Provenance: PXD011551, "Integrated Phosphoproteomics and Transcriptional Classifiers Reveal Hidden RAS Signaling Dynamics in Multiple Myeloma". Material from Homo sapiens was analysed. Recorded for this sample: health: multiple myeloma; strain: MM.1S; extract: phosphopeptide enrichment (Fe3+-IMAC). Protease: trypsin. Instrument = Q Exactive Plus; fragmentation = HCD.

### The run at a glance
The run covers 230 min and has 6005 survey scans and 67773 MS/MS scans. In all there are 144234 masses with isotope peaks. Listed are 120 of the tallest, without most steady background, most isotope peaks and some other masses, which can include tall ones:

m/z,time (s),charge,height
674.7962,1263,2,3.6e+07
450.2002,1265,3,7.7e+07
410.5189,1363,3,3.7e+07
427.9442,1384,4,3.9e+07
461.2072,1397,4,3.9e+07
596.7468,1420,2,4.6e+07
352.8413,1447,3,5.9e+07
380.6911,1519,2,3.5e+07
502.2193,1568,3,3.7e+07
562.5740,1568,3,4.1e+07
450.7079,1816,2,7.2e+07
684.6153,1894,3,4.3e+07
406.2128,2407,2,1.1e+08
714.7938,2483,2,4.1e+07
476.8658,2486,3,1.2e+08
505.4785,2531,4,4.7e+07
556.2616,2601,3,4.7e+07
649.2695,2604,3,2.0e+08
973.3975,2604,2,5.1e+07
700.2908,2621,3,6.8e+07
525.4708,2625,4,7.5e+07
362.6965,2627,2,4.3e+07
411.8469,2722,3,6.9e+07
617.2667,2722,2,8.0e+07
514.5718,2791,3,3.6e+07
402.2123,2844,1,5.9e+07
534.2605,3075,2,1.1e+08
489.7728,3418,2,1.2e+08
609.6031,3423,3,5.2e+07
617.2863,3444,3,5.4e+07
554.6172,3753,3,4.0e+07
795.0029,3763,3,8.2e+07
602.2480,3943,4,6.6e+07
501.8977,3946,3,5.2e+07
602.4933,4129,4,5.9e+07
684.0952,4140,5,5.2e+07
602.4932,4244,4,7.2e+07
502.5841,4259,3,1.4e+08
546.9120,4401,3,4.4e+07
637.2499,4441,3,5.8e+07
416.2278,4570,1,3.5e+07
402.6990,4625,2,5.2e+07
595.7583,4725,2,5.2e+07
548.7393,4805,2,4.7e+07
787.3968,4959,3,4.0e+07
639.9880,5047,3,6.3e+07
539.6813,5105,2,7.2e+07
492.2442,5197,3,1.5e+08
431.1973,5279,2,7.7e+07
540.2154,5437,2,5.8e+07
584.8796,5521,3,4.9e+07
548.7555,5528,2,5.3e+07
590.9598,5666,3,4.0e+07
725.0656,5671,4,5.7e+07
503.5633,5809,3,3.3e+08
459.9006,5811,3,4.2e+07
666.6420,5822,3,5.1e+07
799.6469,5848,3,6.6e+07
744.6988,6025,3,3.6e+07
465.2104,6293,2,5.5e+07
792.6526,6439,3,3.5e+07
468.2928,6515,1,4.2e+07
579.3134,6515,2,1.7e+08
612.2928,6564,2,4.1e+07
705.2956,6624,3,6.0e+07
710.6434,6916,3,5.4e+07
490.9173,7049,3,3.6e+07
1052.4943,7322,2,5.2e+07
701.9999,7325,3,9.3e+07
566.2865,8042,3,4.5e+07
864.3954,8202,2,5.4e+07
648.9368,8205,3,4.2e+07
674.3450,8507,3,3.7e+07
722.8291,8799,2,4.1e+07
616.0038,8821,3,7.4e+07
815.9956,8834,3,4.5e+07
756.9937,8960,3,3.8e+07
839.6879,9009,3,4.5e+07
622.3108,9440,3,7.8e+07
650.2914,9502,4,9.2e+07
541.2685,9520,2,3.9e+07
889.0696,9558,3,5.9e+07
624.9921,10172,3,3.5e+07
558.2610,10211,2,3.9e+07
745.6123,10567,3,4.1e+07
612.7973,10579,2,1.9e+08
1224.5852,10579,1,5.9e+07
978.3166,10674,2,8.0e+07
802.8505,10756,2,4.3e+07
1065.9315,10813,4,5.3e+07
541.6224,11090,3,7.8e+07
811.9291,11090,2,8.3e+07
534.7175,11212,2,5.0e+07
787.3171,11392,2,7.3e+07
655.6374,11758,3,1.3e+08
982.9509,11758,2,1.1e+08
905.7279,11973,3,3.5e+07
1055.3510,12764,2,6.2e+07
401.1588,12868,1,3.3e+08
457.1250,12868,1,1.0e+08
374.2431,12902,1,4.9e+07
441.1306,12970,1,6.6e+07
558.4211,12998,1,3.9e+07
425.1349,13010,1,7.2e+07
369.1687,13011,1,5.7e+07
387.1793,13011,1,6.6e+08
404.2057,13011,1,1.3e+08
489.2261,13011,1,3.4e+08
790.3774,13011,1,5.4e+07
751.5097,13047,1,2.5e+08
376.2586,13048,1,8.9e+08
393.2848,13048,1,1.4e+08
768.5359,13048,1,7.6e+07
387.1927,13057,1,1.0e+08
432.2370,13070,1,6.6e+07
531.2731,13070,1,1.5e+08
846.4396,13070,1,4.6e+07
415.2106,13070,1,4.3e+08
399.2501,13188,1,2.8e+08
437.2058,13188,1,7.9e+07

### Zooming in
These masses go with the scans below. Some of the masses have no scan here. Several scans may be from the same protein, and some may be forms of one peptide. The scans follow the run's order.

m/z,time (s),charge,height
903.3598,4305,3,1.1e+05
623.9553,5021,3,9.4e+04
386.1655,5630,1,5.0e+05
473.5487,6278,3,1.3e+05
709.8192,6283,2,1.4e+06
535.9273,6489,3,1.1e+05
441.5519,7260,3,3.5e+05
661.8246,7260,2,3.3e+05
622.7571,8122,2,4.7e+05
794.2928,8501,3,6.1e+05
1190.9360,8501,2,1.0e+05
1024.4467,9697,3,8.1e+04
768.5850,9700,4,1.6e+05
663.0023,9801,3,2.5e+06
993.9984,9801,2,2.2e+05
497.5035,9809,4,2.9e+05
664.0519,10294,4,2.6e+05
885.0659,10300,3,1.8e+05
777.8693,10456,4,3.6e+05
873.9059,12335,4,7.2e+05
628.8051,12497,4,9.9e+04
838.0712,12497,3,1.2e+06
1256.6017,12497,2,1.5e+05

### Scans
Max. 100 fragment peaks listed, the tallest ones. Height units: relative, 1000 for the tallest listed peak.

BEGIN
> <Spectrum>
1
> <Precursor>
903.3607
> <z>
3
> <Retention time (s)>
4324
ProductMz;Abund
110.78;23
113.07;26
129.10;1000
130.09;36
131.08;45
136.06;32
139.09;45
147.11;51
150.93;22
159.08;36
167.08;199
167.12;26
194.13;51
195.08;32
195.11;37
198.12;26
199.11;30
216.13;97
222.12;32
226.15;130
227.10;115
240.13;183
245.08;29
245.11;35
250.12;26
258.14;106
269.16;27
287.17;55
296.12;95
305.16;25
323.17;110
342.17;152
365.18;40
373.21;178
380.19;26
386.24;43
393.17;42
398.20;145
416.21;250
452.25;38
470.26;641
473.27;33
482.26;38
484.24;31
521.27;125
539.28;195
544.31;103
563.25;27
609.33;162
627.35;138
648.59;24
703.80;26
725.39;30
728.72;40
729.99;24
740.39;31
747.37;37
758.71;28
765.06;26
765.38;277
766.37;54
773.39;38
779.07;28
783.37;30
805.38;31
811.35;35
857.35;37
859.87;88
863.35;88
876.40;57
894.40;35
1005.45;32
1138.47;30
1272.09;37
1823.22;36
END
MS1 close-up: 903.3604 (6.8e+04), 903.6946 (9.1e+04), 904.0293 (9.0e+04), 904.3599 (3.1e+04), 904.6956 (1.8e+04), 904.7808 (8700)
Annotation: none made
Best candidate: no reliable match

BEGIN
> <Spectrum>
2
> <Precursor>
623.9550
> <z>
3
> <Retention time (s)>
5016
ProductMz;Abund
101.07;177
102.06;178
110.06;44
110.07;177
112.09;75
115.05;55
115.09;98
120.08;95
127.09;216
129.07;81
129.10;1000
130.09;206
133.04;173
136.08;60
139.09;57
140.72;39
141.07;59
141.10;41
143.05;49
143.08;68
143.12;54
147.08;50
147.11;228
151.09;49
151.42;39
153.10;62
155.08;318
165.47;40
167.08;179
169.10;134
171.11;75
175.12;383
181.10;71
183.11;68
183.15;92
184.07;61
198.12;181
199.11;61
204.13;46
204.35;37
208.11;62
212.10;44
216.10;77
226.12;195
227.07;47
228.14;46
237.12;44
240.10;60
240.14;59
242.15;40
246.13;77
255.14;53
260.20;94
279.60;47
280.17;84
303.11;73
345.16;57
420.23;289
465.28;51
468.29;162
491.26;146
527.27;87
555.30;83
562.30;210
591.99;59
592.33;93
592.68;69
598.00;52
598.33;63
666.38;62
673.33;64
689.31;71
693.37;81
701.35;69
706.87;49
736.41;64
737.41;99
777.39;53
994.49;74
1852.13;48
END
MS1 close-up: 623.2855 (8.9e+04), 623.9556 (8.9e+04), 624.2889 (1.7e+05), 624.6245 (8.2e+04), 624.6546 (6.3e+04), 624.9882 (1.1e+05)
Annotation:
imm Q	101.07
y1-H2O	129.10
y1-NH3	130.09
imm C(cam)	133.04
y1	147.11
b2-H3PO4	198.12
y2	260.20
y3	420.23
b5-H3PO4	465.28
y4	491.26
y5	562.30
y6-NH3	673.33
b9-H3PO4	693.37
y7	777.39
Best candidate: KS(+79.97)PLGGGGGSGASSQAAC(+57.02)LK
Chance of being right: 40%
Close rivals: KSPLGGGGGSGAS(+79.97)SQAAC(+57.02)LK 30%; KSPLGGGGGS(+79.97)GASSQAAC(+57.02)LK 20%
Source protein: Male-specific lethal 1 homolog (MSL1, Q68DK7)

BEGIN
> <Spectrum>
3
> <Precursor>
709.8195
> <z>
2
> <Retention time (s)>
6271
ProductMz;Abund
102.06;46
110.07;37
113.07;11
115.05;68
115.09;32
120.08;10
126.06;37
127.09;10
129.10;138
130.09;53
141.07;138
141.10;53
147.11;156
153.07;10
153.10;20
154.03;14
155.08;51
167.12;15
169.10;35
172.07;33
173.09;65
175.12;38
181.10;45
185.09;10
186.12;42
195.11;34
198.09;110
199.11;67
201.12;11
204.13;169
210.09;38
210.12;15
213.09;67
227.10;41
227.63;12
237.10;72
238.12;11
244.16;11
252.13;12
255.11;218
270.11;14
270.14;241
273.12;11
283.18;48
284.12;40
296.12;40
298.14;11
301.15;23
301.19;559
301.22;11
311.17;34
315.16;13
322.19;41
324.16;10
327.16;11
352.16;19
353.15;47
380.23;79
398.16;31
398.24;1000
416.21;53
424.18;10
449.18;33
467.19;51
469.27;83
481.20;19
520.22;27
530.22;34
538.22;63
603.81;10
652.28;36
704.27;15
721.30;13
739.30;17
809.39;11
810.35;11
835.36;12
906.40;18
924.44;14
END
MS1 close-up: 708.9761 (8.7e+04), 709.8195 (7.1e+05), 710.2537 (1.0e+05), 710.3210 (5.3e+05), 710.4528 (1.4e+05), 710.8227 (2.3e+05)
Annotation:
b2	115.05
int. PG-CO	127.09
y1-H2O	129.10
y1-NH3	130.09
int. AP-CO	141.10
y1	147.11
int. PG	155.08
int. PP-CO	167.12
int. AP	169.10
b3	172.07
int. PD-CO	185.09
y2-H2O	186.12
int. PP	195.11
int. SL	201.12
y2	204.13
int. PD	213.09
int. PPG	252.13
b4-H3PO4	255.11
int. ANS	273.12
y3-H2O	283.18
int. PDA	284.12
y3	301.19
int. NSL	315.16
b5-H3PO4	352.16
y4-H2O	380.23
y4	398.24
b6-H3PO4	467.19
y5	469.27
b7-H3PO4	538.22
y13-H3PO4++	603.81
b9-H3PO4	739.30
Best candidate: GGGT(+79.97)PDANSLAPPGK
Chance of being right: 90%
Close rivals: GGGTPDANS(+79.97)LAPPGK 10%
Source protein: Pygopus homolog 2 (PYGO2, Q9BRQ0)

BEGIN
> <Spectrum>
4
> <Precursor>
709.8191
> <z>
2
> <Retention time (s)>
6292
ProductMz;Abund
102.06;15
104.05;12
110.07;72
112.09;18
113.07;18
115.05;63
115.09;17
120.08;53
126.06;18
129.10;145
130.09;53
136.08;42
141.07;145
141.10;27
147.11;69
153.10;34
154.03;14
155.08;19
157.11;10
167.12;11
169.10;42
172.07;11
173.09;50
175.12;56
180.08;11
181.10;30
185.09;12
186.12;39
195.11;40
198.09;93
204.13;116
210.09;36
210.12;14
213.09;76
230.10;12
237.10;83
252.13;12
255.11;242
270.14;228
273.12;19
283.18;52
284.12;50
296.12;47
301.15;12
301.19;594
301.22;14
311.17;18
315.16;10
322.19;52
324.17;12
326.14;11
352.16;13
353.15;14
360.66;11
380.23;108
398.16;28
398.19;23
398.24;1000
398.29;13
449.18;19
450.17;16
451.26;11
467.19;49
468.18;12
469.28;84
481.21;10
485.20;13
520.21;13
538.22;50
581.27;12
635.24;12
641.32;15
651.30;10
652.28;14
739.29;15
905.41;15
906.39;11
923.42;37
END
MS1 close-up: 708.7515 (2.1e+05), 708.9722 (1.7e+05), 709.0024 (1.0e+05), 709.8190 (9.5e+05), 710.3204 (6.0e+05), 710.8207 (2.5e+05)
The same precursor as scan 3 and at about the same time. A modification may sit on another residue here, which would move the fragments between the two sites. Recurring here: that scan's b2, b3, y1, y2, y3, y4 and y5.
Annotation:
b2	115.05
y1-H2O	129.10
y1-NH3	130.09
int. AP-CO	141.10
y1	147.11
int. PG	155.08
int. PP-CO	167.12
int. AP	169.10
b3	172.07
int. PD-CO	185.09
y2-H2O	186.12
int. PP	195.11
y2	204.13
int. PD	213.09
int. PPG	252.13
b4-H2O	255.11
b4	273.12
y3-H2O	283.18
int. PDA	284.12
y3	301.19
b5-H2O	352.16
y4-H2O	380.23
int. PDAN	398.16
y4	398.24
int. S(+79.97)LAP	449.18
b6-H2O	467.19
y5	469.28
b6	485.20
b7-H2O	538.22
b11-H3PO4	923.42
Best candidate: GGGTPDANS(+79.97)LAPPGK
Chance of being right: 60%
Close rivals: GGGT(+79.97)PDANSLAPPGK 40%
Source protein: Pygopus homolog 2 (PYGO2, Q9BRQ0)

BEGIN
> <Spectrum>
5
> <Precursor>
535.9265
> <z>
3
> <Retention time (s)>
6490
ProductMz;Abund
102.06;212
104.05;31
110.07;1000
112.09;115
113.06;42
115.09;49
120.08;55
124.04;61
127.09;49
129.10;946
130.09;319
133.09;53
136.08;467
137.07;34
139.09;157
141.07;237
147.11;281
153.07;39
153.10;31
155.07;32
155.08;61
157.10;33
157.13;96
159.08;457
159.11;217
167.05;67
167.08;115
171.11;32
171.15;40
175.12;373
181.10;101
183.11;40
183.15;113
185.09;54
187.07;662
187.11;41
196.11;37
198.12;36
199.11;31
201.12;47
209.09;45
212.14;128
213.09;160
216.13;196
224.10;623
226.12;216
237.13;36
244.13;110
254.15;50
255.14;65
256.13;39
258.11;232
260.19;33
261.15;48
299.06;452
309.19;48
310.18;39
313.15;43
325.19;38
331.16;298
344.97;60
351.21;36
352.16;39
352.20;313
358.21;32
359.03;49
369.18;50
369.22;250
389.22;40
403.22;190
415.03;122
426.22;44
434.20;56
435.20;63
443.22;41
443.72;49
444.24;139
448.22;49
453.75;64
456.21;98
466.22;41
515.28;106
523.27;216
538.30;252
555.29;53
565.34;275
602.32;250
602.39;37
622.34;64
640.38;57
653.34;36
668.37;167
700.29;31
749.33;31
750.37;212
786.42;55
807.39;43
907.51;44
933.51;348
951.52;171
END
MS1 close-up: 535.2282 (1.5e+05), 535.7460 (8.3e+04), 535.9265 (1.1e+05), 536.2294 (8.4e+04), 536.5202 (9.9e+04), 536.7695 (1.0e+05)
Annotation: none made
Best candidate: no confident match

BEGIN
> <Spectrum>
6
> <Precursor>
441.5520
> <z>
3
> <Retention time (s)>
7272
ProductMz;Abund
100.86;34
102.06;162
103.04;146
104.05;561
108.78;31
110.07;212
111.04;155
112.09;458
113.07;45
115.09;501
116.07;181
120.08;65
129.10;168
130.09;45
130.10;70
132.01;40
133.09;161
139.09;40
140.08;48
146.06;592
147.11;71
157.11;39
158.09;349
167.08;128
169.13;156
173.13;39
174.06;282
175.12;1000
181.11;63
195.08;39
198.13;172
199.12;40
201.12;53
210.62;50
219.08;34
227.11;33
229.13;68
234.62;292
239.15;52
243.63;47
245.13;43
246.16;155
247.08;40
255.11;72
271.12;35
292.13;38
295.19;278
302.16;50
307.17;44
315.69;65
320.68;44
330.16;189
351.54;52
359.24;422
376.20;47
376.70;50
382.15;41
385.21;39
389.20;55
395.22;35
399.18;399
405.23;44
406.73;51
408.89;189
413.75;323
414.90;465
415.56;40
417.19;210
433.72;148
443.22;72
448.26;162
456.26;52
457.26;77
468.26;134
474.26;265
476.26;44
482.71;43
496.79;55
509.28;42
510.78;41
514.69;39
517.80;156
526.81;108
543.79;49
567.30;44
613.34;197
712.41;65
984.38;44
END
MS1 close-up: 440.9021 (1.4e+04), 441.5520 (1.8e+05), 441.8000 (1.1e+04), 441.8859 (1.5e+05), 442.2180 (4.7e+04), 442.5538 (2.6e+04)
Annotation:
imm M	104.05
imm R-NH3	112.09
a1	146.06
y1-H2O	157.11
y1-NH3	158.09
b1	174.06
y1	175.12
y2-NH3	229.13
y2	246.16
a2	302.16
y5-NH3++	307.17
y5++	315.69
b2	330.16
y3	359.24
b6-H3PO4++	376.20
b3-H3PO4	399.18
y7-NH3++	405.23
prec-H3PO4+++	408.89
y7++	413.75
b7-H3PO4++	433.72
y8-H3PO4++	448.26
y4-H2O	456.26
int. PVRD	468.26
y4	474.26
b7++	482.71
y5-NH3	613.34
y6-NH3	712.41
Best candidate: (+42.01)-MRS(+79.97)PVRDLAR
Chance of being right: 99%
Source protein: Sialin (SLC17A5, Q9NRA2)

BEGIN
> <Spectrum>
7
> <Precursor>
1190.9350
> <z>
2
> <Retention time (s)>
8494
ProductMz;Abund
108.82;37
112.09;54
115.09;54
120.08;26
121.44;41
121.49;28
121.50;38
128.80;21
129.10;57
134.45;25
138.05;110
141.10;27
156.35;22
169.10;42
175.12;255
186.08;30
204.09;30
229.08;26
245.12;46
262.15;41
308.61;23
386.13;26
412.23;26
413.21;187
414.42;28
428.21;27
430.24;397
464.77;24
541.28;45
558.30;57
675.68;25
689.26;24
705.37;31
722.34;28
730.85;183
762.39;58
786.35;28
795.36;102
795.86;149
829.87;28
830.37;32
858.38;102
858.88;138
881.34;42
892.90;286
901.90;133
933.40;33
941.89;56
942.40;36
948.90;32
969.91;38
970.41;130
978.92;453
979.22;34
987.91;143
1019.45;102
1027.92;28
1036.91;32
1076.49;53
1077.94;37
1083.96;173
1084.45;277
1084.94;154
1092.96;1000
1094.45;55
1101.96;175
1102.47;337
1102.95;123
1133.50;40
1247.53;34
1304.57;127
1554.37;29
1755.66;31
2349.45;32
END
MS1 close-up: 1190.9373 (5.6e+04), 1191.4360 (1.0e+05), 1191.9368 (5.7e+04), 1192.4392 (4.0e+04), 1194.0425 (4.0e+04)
Annotation:
imm R-NH3	112.09
imm F	120.08
y1	175.12
b2	229.08
y2-NH3	245.12
y2	262.15
y4-H2O	412.23
y4-NH3	413.21
y4	430.24
y5-NH3	541.28
y5	558.30
y6	705.37
y15-NH3++	722.34
y15++	730.85
y7	762.39
y16-H2O++	786.35
y16++	795.36
y16++ M+1	795.86
y17-H3PO4++	829.87
y17-H3PO4++ M+1	830.37
y18-H3PO4++	858.38
y18-H3PO4++ M+1	858.88
y19-H3PO4++	941.89
y21-H3PO4++	1027.92
y10	1076.49
y11	1133.50
y14	1304.57
Best candidate: (+42.01)-ADGDS(+79.97)GS(+79.97)ERGGGGGPC(+57.02)GFQPASR
Chance of being right: 99%
Source protein: Transcriptional regulator protein Pur-beta (PURB, Q96QR8)

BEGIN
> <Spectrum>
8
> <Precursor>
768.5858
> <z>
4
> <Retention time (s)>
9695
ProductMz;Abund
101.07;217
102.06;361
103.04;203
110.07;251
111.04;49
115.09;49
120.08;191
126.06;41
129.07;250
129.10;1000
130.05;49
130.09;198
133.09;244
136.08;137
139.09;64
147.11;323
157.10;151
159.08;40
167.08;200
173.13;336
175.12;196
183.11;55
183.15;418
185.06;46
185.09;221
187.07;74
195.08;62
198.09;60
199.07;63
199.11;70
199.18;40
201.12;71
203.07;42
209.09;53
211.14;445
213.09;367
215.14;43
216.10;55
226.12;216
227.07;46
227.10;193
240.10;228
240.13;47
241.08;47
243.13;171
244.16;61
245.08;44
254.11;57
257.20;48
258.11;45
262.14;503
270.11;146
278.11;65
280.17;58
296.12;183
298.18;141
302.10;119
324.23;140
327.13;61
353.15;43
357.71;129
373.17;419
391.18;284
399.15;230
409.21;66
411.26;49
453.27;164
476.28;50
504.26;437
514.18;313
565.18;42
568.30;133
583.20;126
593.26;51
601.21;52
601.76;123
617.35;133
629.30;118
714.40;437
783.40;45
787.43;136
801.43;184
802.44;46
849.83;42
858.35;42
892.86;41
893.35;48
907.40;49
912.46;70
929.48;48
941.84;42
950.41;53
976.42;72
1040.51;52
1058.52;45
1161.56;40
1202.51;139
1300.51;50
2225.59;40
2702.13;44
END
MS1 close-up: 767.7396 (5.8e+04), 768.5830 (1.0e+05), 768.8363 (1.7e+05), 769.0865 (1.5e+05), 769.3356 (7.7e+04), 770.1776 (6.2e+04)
Annotation:
imm Q	101.07
imm E	102.06
imm F	120.08
b2++	129.10
y1-NH3	130.09
y1	147.11
b2	257.20
y2	262.14
int. PDG	270.11
int. SPL-H2O	280.17
int. SPL	298.18
int. DGE	302.10
int. PLL	324.23
y6++	357.71
y3-H2O	373.17
y3	391.18
int. EPDG	399.15
int. SPLL	411.26
int. PLLE	453.27
y4	504.26
int. PDGED	514.18
int. PLLED	568.30
int. PDGEDS	601.21
b11-H3PO4++	601.76
y5	617.35
y6	714.40
y7	801.43
b15++	849.83
b16-H3PO4++	858.35
b8	907.40
y8-NH3	912.46
y8	929.48
b17-H2O++	941.84
b9-H3PO4	976.42
y9-H2O	1040.51
b11-H3PO4	1202.51
b11	1300.51
Best candidate: KKGFNGC(+57.02)DS(+79.97)PEPDGEDSLEQSPLLEDK
Chance of being right: 99%
Source protein: Myocyte-specific enhancer factor 2D (MEF2D, Q14814)

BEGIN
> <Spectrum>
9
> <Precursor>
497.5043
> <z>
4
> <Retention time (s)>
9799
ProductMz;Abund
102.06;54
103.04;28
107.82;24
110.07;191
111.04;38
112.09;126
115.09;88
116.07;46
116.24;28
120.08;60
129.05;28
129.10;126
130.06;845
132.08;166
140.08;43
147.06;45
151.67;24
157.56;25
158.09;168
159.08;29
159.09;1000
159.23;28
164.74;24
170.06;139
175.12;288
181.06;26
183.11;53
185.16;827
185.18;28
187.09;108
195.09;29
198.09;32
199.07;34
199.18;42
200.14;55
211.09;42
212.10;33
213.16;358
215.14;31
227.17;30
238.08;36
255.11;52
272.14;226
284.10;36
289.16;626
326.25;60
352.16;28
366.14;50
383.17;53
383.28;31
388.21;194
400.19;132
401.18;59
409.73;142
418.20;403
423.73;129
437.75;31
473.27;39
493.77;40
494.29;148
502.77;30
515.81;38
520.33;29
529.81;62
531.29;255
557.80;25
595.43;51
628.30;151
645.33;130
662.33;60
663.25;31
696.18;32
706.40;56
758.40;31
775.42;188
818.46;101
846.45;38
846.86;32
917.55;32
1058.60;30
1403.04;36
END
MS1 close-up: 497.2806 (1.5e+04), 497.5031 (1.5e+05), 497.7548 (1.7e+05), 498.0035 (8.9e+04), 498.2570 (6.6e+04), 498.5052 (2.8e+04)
Annotation:
imm E	102.06
imm H	110.07
imm R-NH3	112.09
y1-NH3	158.09
imm W	159.09
y1	175.12
a2	185.16
int. LI-CO	199.18
b2	213.16
int. LI	227.17
y2-NH3	272.14
y2	289.16
b3	326.25
int. LIR	383.28
y3-H2O	400.19
y3-NH3	401.18
y3	418.20
b9-H3PO4++	494.29
int. LIRH	520.33
b10-H3PO4++	529.81
y4	531.29
b5	595.43
y5-NH3	628.30
y5	645.33
b10-H3PO4	1058.60
Best candidate: LVLIRHGES(+79.97)AWNLENR
Chance of being right: 99%
Source protein: Phosphoglycerate mutase 1 (PGAM1, P18669)

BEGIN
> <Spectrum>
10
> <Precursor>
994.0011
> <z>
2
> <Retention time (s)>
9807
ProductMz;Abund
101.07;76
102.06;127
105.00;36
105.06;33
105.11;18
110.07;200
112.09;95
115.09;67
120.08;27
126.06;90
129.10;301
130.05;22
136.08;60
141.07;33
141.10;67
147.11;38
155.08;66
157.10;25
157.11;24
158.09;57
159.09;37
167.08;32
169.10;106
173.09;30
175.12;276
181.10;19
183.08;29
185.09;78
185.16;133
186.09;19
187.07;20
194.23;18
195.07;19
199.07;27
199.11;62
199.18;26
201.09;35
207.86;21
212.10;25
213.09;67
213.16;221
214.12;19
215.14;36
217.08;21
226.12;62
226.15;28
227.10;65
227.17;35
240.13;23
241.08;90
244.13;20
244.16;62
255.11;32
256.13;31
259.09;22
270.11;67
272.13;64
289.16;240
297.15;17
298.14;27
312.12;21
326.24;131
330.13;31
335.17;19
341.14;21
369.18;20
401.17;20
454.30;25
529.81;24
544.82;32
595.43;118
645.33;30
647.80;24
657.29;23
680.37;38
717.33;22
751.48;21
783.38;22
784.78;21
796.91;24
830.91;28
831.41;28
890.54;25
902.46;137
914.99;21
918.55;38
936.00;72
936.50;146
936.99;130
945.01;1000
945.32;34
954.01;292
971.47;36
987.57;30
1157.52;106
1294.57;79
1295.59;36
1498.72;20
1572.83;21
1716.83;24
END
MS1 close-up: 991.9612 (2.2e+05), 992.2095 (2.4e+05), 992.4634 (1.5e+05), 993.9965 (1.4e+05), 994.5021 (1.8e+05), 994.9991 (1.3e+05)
Same neutral mass as scan 9, in a different charge state and at about the same time. Shared peaks include that scan's b2, b3, b5, y1, y2 and y5.
Annotation:
imm E	102.06
imm H	110.07
imm R-NH3	112.09
y1-H2O	157.11
y1-NH3	158.09
imm W	159.09
y1	175.12
a2	185.16
int. GE	187.07
int. LI-CO	199.18
b2	213.16
int. LI	227.17
y2-NH3	272.13
y2	289.16
b3	326.24
b10-H3PO4++	529.81
b5	595.43
y5	645.33
y11-H3PO4++	647.80
y6	831.41
b8	918.55
prec-H3PO4++	945.01
y8-H3PO4	971.47
b9-H3PO4	987.57
y10-H3PO4	1157.52
Best candidate: LVLIRHGES(+79.97)AWNLENR
Chance of being right: 99%
Source protein: Phosphoglycerate mutase 1 (PGAM1, P18669)

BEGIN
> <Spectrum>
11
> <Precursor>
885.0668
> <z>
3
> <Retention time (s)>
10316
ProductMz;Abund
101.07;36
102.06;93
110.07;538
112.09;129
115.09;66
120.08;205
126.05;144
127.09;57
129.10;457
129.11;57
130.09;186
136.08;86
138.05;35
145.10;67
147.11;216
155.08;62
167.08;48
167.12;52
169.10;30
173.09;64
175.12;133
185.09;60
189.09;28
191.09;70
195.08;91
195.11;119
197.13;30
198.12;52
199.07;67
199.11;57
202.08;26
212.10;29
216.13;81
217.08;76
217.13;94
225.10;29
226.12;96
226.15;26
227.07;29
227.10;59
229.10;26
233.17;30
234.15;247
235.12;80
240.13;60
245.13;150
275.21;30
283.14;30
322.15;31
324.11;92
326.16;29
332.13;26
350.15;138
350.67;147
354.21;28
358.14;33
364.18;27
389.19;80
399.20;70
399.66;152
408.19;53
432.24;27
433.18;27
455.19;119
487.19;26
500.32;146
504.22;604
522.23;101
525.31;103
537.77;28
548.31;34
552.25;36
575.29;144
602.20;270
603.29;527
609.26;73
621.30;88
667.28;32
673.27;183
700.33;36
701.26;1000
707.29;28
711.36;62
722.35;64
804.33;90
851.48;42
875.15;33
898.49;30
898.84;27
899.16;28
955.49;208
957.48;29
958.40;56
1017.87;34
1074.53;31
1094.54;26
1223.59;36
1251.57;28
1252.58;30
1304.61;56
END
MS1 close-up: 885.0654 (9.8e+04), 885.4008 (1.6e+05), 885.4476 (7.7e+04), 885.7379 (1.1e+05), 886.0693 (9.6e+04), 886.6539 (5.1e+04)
Annotation:
imm E	102.06
imm H	110.07
imm R-NH3	112.09
imm F	120.08
y1-H2O	129.10
a1	129.11
y1-NH3	130.09
imm Y	136.08
y1	147.11
int. PP-CO	167.12
int. PP	195.11
int. VP	197.13
int. EP-CO	199.11
int. SN	202.08
y2-H2O	216.13
int. PF-CO	217.13
int. EP	227.10
int. PM	229.10
y2	234.15
int. HP	235.12
int. PF	245.13
b2	324.11
int. PPM	326.16
int. PDH	350.15
b6-H3PO4++	350.67
int. PME	358.14
b3-H3PO4	389.19
b7-H3PO4++	399.20
b6++	399.66
int. PFY	408.19
int. PPME	455.19
b4-H3PO4	504.22
y9-H2O++	537.77
y5	548.31
int. PPPME	552.25
b4	602.20
b5-H3PO4	603.29
int. PFYSN	609.26
int. PPMEPD	667.28
a5	673.27
b6-H3PO4	700.33
b5	701.26
y6	711.36
int. PFYSNI	722.35
y8	955.49
y9-H2O	1074.53
b11-H3PO4	1251.57
b11-H3PO4 M+1	1252.58
y11	1304.61
Best candidate: RS(+79.97)YDVPPPPMEPDHPFYSNISK
Chance of being right: 99%
Source protein: Phosphoglycerate mutase 1 (PGAM1, P18669) (or a close relative)

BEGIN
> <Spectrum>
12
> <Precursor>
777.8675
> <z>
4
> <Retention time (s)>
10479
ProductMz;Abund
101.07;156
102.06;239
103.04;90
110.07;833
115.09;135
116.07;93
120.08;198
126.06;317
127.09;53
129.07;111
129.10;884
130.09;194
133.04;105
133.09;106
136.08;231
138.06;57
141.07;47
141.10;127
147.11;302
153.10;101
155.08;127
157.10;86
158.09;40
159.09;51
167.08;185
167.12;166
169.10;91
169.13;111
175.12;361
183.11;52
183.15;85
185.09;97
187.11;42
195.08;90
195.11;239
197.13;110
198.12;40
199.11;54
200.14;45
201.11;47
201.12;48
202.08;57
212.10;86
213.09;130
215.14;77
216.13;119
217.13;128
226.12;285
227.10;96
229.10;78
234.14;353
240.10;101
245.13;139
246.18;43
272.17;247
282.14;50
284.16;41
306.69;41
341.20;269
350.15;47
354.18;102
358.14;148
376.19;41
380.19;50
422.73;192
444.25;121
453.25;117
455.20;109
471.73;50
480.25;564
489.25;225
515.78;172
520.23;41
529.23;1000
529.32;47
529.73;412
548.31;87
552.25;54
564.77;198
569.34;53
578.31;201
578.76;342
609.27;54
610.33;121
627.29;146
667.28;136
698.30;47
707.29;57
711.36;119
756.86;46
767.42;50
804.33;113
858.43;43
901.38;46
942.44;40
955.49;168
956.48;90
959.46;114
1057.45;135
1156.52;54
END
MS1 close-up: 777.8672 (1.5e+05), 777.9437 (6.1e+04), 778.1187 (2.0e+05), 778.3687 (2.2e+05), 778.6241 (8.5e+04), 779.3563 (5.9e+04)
Relative to scan 11, this peptide measures about 455.26 Da heavier. Recurring here: that scan's y1, y2, y5, y6 and y8. Shifted by that mass, divided by the ion's charge: scan 11's b4 to 1057.45 (b7 here), b5 to 1156.52 (b8 here), b6++ to 627.29 (b9++ here).
Annotation:
imm E	102.06
imm H	110.07
imm F	120.08
y1-H2O	129.10
y1-NH3	130.09
imm Y	136.08
y1	147.11
imm W	159.09
int. PP-CO	167.12
int. VP-CO	169.13
int. IS-H2O	183.11
int. PD-CO	185.09
int. PP	195.11
int. VP	197.13
int. EP-CO	199.11
int. PM-CO	201.11
int. IS	201.12
int. SN	202.08
int. PD	213.09
y2-H2O	216.13
int. PF-CO	217.13
int. EP	227.10
int. PM	229.10
y2	234.14
int. PF	245.13
a2	272.17
b4++	306.69
b5-H3PO4++	341.20
int. PDH	350.15
int. PME	358.14
b6-H3PO4++	422.73
y4-NH3	444.25
int. PPME	455.20
b7-H3PO4++	480.25
b7-H2O++	520.23
b7++	529.23
y5	548.31
int. PPPME	552.25
b9-H3PO4++	578.31
b8++	578.76
int. PFYSN	609.27
b9++	627.29
int. PPMEPD	667.28
y6	711.36
y7	858.43
b6	942.44
y8	955.49
b7	1057.45
b8	1156.52
Best candidate: IWRRS(+79.97)YDVPPPPMEPDHPFYSNISK
Chance of being right: 98%
Source protein: Phosphoglycerate mutase 1 (PGAM1, P18669) (or a close relative)

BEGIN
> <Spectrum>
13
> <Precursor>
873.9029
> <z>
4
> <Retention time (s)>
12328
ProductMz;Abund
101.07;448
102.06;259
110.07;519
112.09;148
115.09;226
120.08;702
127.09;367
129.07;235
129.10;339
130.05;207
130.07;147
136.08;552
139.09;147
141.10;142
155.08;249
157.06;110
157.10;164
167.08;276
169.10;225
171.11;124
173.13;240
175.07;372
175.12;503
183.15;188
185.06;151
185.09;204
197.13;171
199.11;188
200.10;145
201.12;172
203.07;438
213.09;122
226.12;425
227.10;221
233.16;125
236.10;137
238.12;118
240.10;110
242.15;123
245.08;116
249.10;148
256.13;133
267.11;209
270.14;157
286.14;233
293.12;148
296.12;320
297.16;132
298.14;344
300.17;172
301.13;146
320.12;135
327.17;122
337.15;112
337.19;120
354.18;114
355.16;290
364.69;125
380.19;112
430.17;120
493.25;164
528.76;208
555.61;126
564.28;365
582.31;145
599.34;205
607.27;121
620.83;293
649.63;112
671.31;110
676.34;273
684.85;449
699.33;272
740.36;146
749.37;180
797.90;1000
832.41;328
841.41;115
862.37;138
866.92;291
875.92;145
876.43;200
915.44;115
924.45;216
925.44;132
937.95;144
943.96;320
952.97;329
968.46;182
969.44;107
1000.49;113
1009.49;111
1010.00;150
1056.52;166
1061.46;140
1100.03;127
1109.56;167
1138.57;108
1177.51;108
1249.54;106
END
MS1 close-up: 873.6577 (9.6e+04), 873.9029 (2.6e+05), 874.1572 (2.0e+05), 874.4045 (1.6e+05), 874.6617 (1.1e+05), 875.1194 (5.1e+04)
Annotation:
imm Q	101.07
imm E	102.06
imm H	110.07
imm R-NH3	112.09
imm F	120.08
int. GP-CO	127.09
int. AG	129.07
imm Y	136.08
int. GP	155.08
int. PS-CO	157.10
int. PS-H2O	167.08
int. LG	171.11
int. SL-CO	173.13
a2	175.07
y1	175.12
b2-H2O	185.06
int. PS	185.09
int. PE-CO	199.11
int. AQ	200.10
int. SL	201.12
b2	203.07
int. PE	227.10
int. QL	242.15
int. EH-H2O	249.10
int. EH	267.11
int. LGD	286.14
b3-H2O	298.14
y6++	300.17
int. HY	301.13
int. GDF	320.12
b4-H2O	355.16
y7++	364.69
int. IEH	380.19
int. EHY	430.17
y11++	528.76
y12++	564.28
y6-NH3	582.31
y6	599.34
y13++	620.83
y14-NH3++	676.34
y14++	684.85
y15-H2O++	740.36
y15++	749.37
y16++	797.90
y17-H3PO4++	832.41
y18-H3PO4++	875.92
y19-H3PO4++	924.45
y20-H3PO4++	952.97
y10-NH3	968.46
y11	1056.52
b10	1177.51
Best candidate: DSLGDFIEHYAQLGPSS(+79.97)PEQLAAGAEEGGGPRR isolated at M+1
Chance of being right: 75%
Close rivals: DSLGDFIEHYAQLGPS(+79.97)SPEQLAAGAEEGGGPRR isolated at M+1 20%
Source protein: Transcriptional regulator protein Pur-beta (PURB, Q96QR8)

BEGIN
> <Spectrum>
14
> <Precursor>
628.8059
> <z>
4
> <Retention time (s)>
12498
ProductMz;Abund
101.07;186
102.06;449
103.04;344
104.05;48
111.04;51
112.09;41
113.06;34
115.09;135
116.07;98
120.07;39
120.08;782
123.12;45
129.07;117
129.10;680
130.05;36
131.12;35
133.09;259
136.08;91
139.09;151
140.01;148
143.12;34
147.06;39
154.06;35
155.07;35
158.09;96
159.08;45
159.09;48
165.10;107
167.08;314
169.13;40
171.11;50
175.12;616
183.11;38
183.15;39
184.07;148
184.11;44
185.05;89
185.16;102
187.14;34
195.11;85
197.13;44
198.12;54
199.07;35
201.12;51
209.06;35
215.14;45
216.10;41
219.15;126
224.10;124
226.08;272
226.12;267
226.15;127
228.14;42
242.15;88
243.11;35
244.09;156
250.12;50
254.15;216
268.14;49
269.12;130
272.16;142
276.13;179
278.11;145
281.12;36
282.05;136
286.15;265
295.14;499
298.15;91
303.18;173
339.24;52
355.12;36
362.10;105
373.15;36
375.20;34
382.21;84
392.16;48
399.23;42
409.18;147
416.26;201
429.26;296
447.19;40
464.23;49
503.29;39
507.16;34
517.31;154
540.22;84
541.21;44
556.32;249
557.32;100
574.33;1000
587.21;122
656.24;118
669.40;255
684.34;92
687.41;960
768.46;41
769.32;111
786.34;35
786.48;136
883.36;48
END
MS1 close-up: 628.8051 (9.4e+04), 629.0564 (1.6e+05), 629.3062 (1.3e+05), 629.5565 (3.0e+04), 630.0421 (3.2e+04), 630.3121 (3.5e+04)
Annotation:
imm Q	101.07
imm E	102.06
imm M	104.05
imm R-NH3	112.09
imm F	120.08
y1-NH3	158.09
y1	175.12
b3-H3PO4	184.07
int. LGT-H2O	254.15
int. LGT	272.16
b4-H3PO4	281.12
b3	282.05
y2-NH3	286.15
y2	303.18
int. MDD	362.10
int. VFQ	375.20
y3-NH3	399.23
b5-H3PO4	409.18
y3	416.26
int. KVFQ	503.29
b5	507.16
y4	517.31
b6-H3PO4	540.22
y5-H2O	556.32
y5	574.33
y6-H2O	669.40
y6	687.41
y7	786.48
b9-H3PO4	883.36
Best candidate: GGS(+79.97)PQMDDIKVFQNEVLGTLQR
Chance of being right: 99%
Source protein: Translation initiation factor eIF2B subunit epsilon (EIF2B5, Q13144)

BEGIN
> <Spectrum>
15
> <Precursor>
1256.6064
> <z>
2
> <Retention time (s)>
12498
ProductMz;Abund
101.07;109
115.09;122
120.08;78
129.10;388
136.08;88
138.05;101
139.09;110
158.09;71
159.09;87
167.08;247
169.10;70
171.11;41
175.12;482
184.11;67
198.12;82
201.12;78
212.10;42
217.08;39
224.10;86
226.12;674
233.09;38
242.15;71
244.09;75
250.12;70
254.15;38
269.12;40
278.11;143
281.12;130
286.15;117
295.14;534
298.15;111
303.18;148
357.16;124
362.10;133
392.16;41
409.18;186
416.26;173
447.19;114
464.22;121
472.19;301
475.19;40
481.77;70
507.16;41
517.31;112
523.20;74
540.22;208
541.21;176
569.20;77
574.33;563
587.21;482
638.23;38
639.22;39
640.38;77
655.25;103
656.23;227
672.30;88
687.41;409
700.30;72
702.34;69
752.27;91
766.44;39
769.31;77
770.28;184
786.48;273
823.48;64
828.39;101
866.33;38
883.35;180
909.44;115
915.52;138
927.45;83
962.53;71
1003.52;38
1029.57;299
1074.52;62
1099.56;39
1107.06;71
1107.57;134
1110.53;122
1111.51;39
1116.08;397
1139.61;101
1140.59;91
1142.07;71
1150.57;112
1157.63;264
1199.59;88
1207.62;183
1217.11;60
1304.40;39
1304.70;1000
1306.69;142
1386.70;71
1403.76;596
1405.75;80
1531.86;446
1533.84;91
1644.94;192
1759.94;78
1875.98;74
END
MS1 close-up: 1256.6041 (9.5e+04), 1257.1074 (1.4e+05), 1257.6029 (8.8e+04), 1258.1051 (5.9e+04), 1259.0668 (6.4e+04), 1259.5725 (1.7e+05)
The same neutral mass as scan 14, in a different charge state and at about the same time. Recurring here: scan 14's b5, y1, y2, y3, y4, y5, y6 and y7.
Annotation:
imm Q	101.07
imm F	120.08
y1-NH3	158.09
int. LG	171.11
y1	175.12
int. PQ-CO	198.12
int. PQ	226.12
int. LQ	242.15
int. NE	244.09
b4-H3PO4	281.12
y2-NH3	286.15
y2	303.18
int. PQM	357.16
int. MDD	362.10
b5-H3PO4	409.18
y3	416.26
int. PQMD	472.19
int. MDDI	475.19
b5	507.16
y4	517.31
b6-H3PO4	540.22
y5	574.33
int. PQMDD	587.21
b7-H3PO4	655.25
y6	687.41
int. PQMDDI	700.30
y13++	766.44
b8-H3PO4	770.28
y7	786.48
b9-H3PO4	883.35
y8	915.52
y17++	1003.52
y9	1029.57
y19-NH3++	1107.57
b11-H3PO4	1110.53
y19++	1116.08
y10-H2O	1139.61
y10	1157.63
y20++	1199.59
prec-H3PO4++	1207.62
y11	1304.70
y12	1403.76
y13	1531.86
y14	1644.94
Best candidate: GGS(+79.97)PQMDDIKVFQNEVLGTLQR
Chance of being right: 90%
Source protein: Translation initiation factor eIF2B subunit epsilon (EIF2B5, Q13144)

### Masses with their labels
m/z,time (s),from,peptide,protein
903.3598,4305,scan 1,no label,-
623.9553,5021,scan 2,KS(+79.97)PLGGGGGSGASSQAAC(+57.02)LK (site uncertain),MSL1
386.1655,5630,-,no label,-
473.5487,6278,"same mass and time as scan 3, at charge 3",GGGT(+79.97)PDANSLAPPGK (site uncertain),PYGO2
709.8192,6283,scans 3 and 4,GGGT(+79.97)PDANSLAPPGK (site uncertain),PYGO2
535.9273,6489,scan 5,no label,-
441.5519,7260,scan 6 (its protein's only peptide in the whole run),(+42.01)-MRS(+79.97)PVRDLAR,SLC17A5 (rests on one peptide)
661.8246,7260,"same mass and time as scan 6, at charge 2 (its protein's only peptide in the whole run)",(+42.01)-MRS(+79.97)PVRDLAR,SLC17A5 (rests on one peptide)
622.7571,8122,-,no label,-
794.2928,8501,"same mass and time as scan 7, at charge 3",(+42.01)-ADGDS(+79.97)GS(+79.97)ERGGGGGPC(+57.02)GFQPASR,PURB
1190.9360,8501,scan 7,(+42.01)-ADGDS(+79.97)GS(+79.97)ERGGGGGPC(+57.02)GFQPASR,PURB
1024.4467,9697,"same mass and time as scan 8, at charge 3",KKGFNGC(+57.02)DS(+79.97)PEPDGEDSLEQSPLLEDK,MEF2D
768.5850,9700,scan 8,KKGFNGC(+57.02)DS(+79.97)PEPDGEDSLEQSPLLEDK,MEF2D
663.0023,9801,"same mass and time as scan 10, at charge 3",LVLIRHGES(+79.97)AWNLENR,PGAM1
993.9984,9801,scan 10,LVLIRHGES(+79.97)AWNLENR,PGAM1
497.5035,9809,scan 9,LVLIRHGES(+79.97)AWNLENR,PGAM1
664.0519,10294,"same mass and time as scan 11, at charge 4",RS(+79.97)YDVPPPPMEPDHPFYSNISK,PGAM1 (or a close relative)
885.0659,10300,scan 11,RS(+79.97)YDVPPPPMEPDHPFYSNISK,PGAM1 (or a close relative)
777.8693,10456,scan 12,IWRRS(+79.97)YDVPPPPMEPDHPFYSNISK,PGAM1 (or a close relative)
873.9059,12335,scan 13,DSLGDFIEHYAQLGPSS(+79.97)PEQLAAGAEEGGGPRR isolated at M+1 (site uncertain),PURB
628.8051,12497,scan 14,GGS(+79.97)PQMDDIKVFQNEVLGTLQR,EIF2B5
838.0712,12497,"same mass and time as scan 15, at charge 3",GGS(+79.97)PQMDDIKVFQNEVLGTLQR,EIF2B5
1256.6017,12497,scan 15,GGS(+79.97)PQMDDIKVFQNEVLGTLQR,EIF2B5

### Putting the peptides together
- Scans 7 and 13: 2 peptides of Transcriptional regulator protein Pur-beta (PURB, Q96QR8). These scans cover residues 2-24 and 85-117 of its 312 residues.
- Scans 9, 10, 11 and 12: 3 peptides of Phosphoglycerate mutase 1 (PGAM1, P18669). These scans cover residues 6-21 and 114-138 of its 254 residues. 2 of the peptides could also come from a close relative.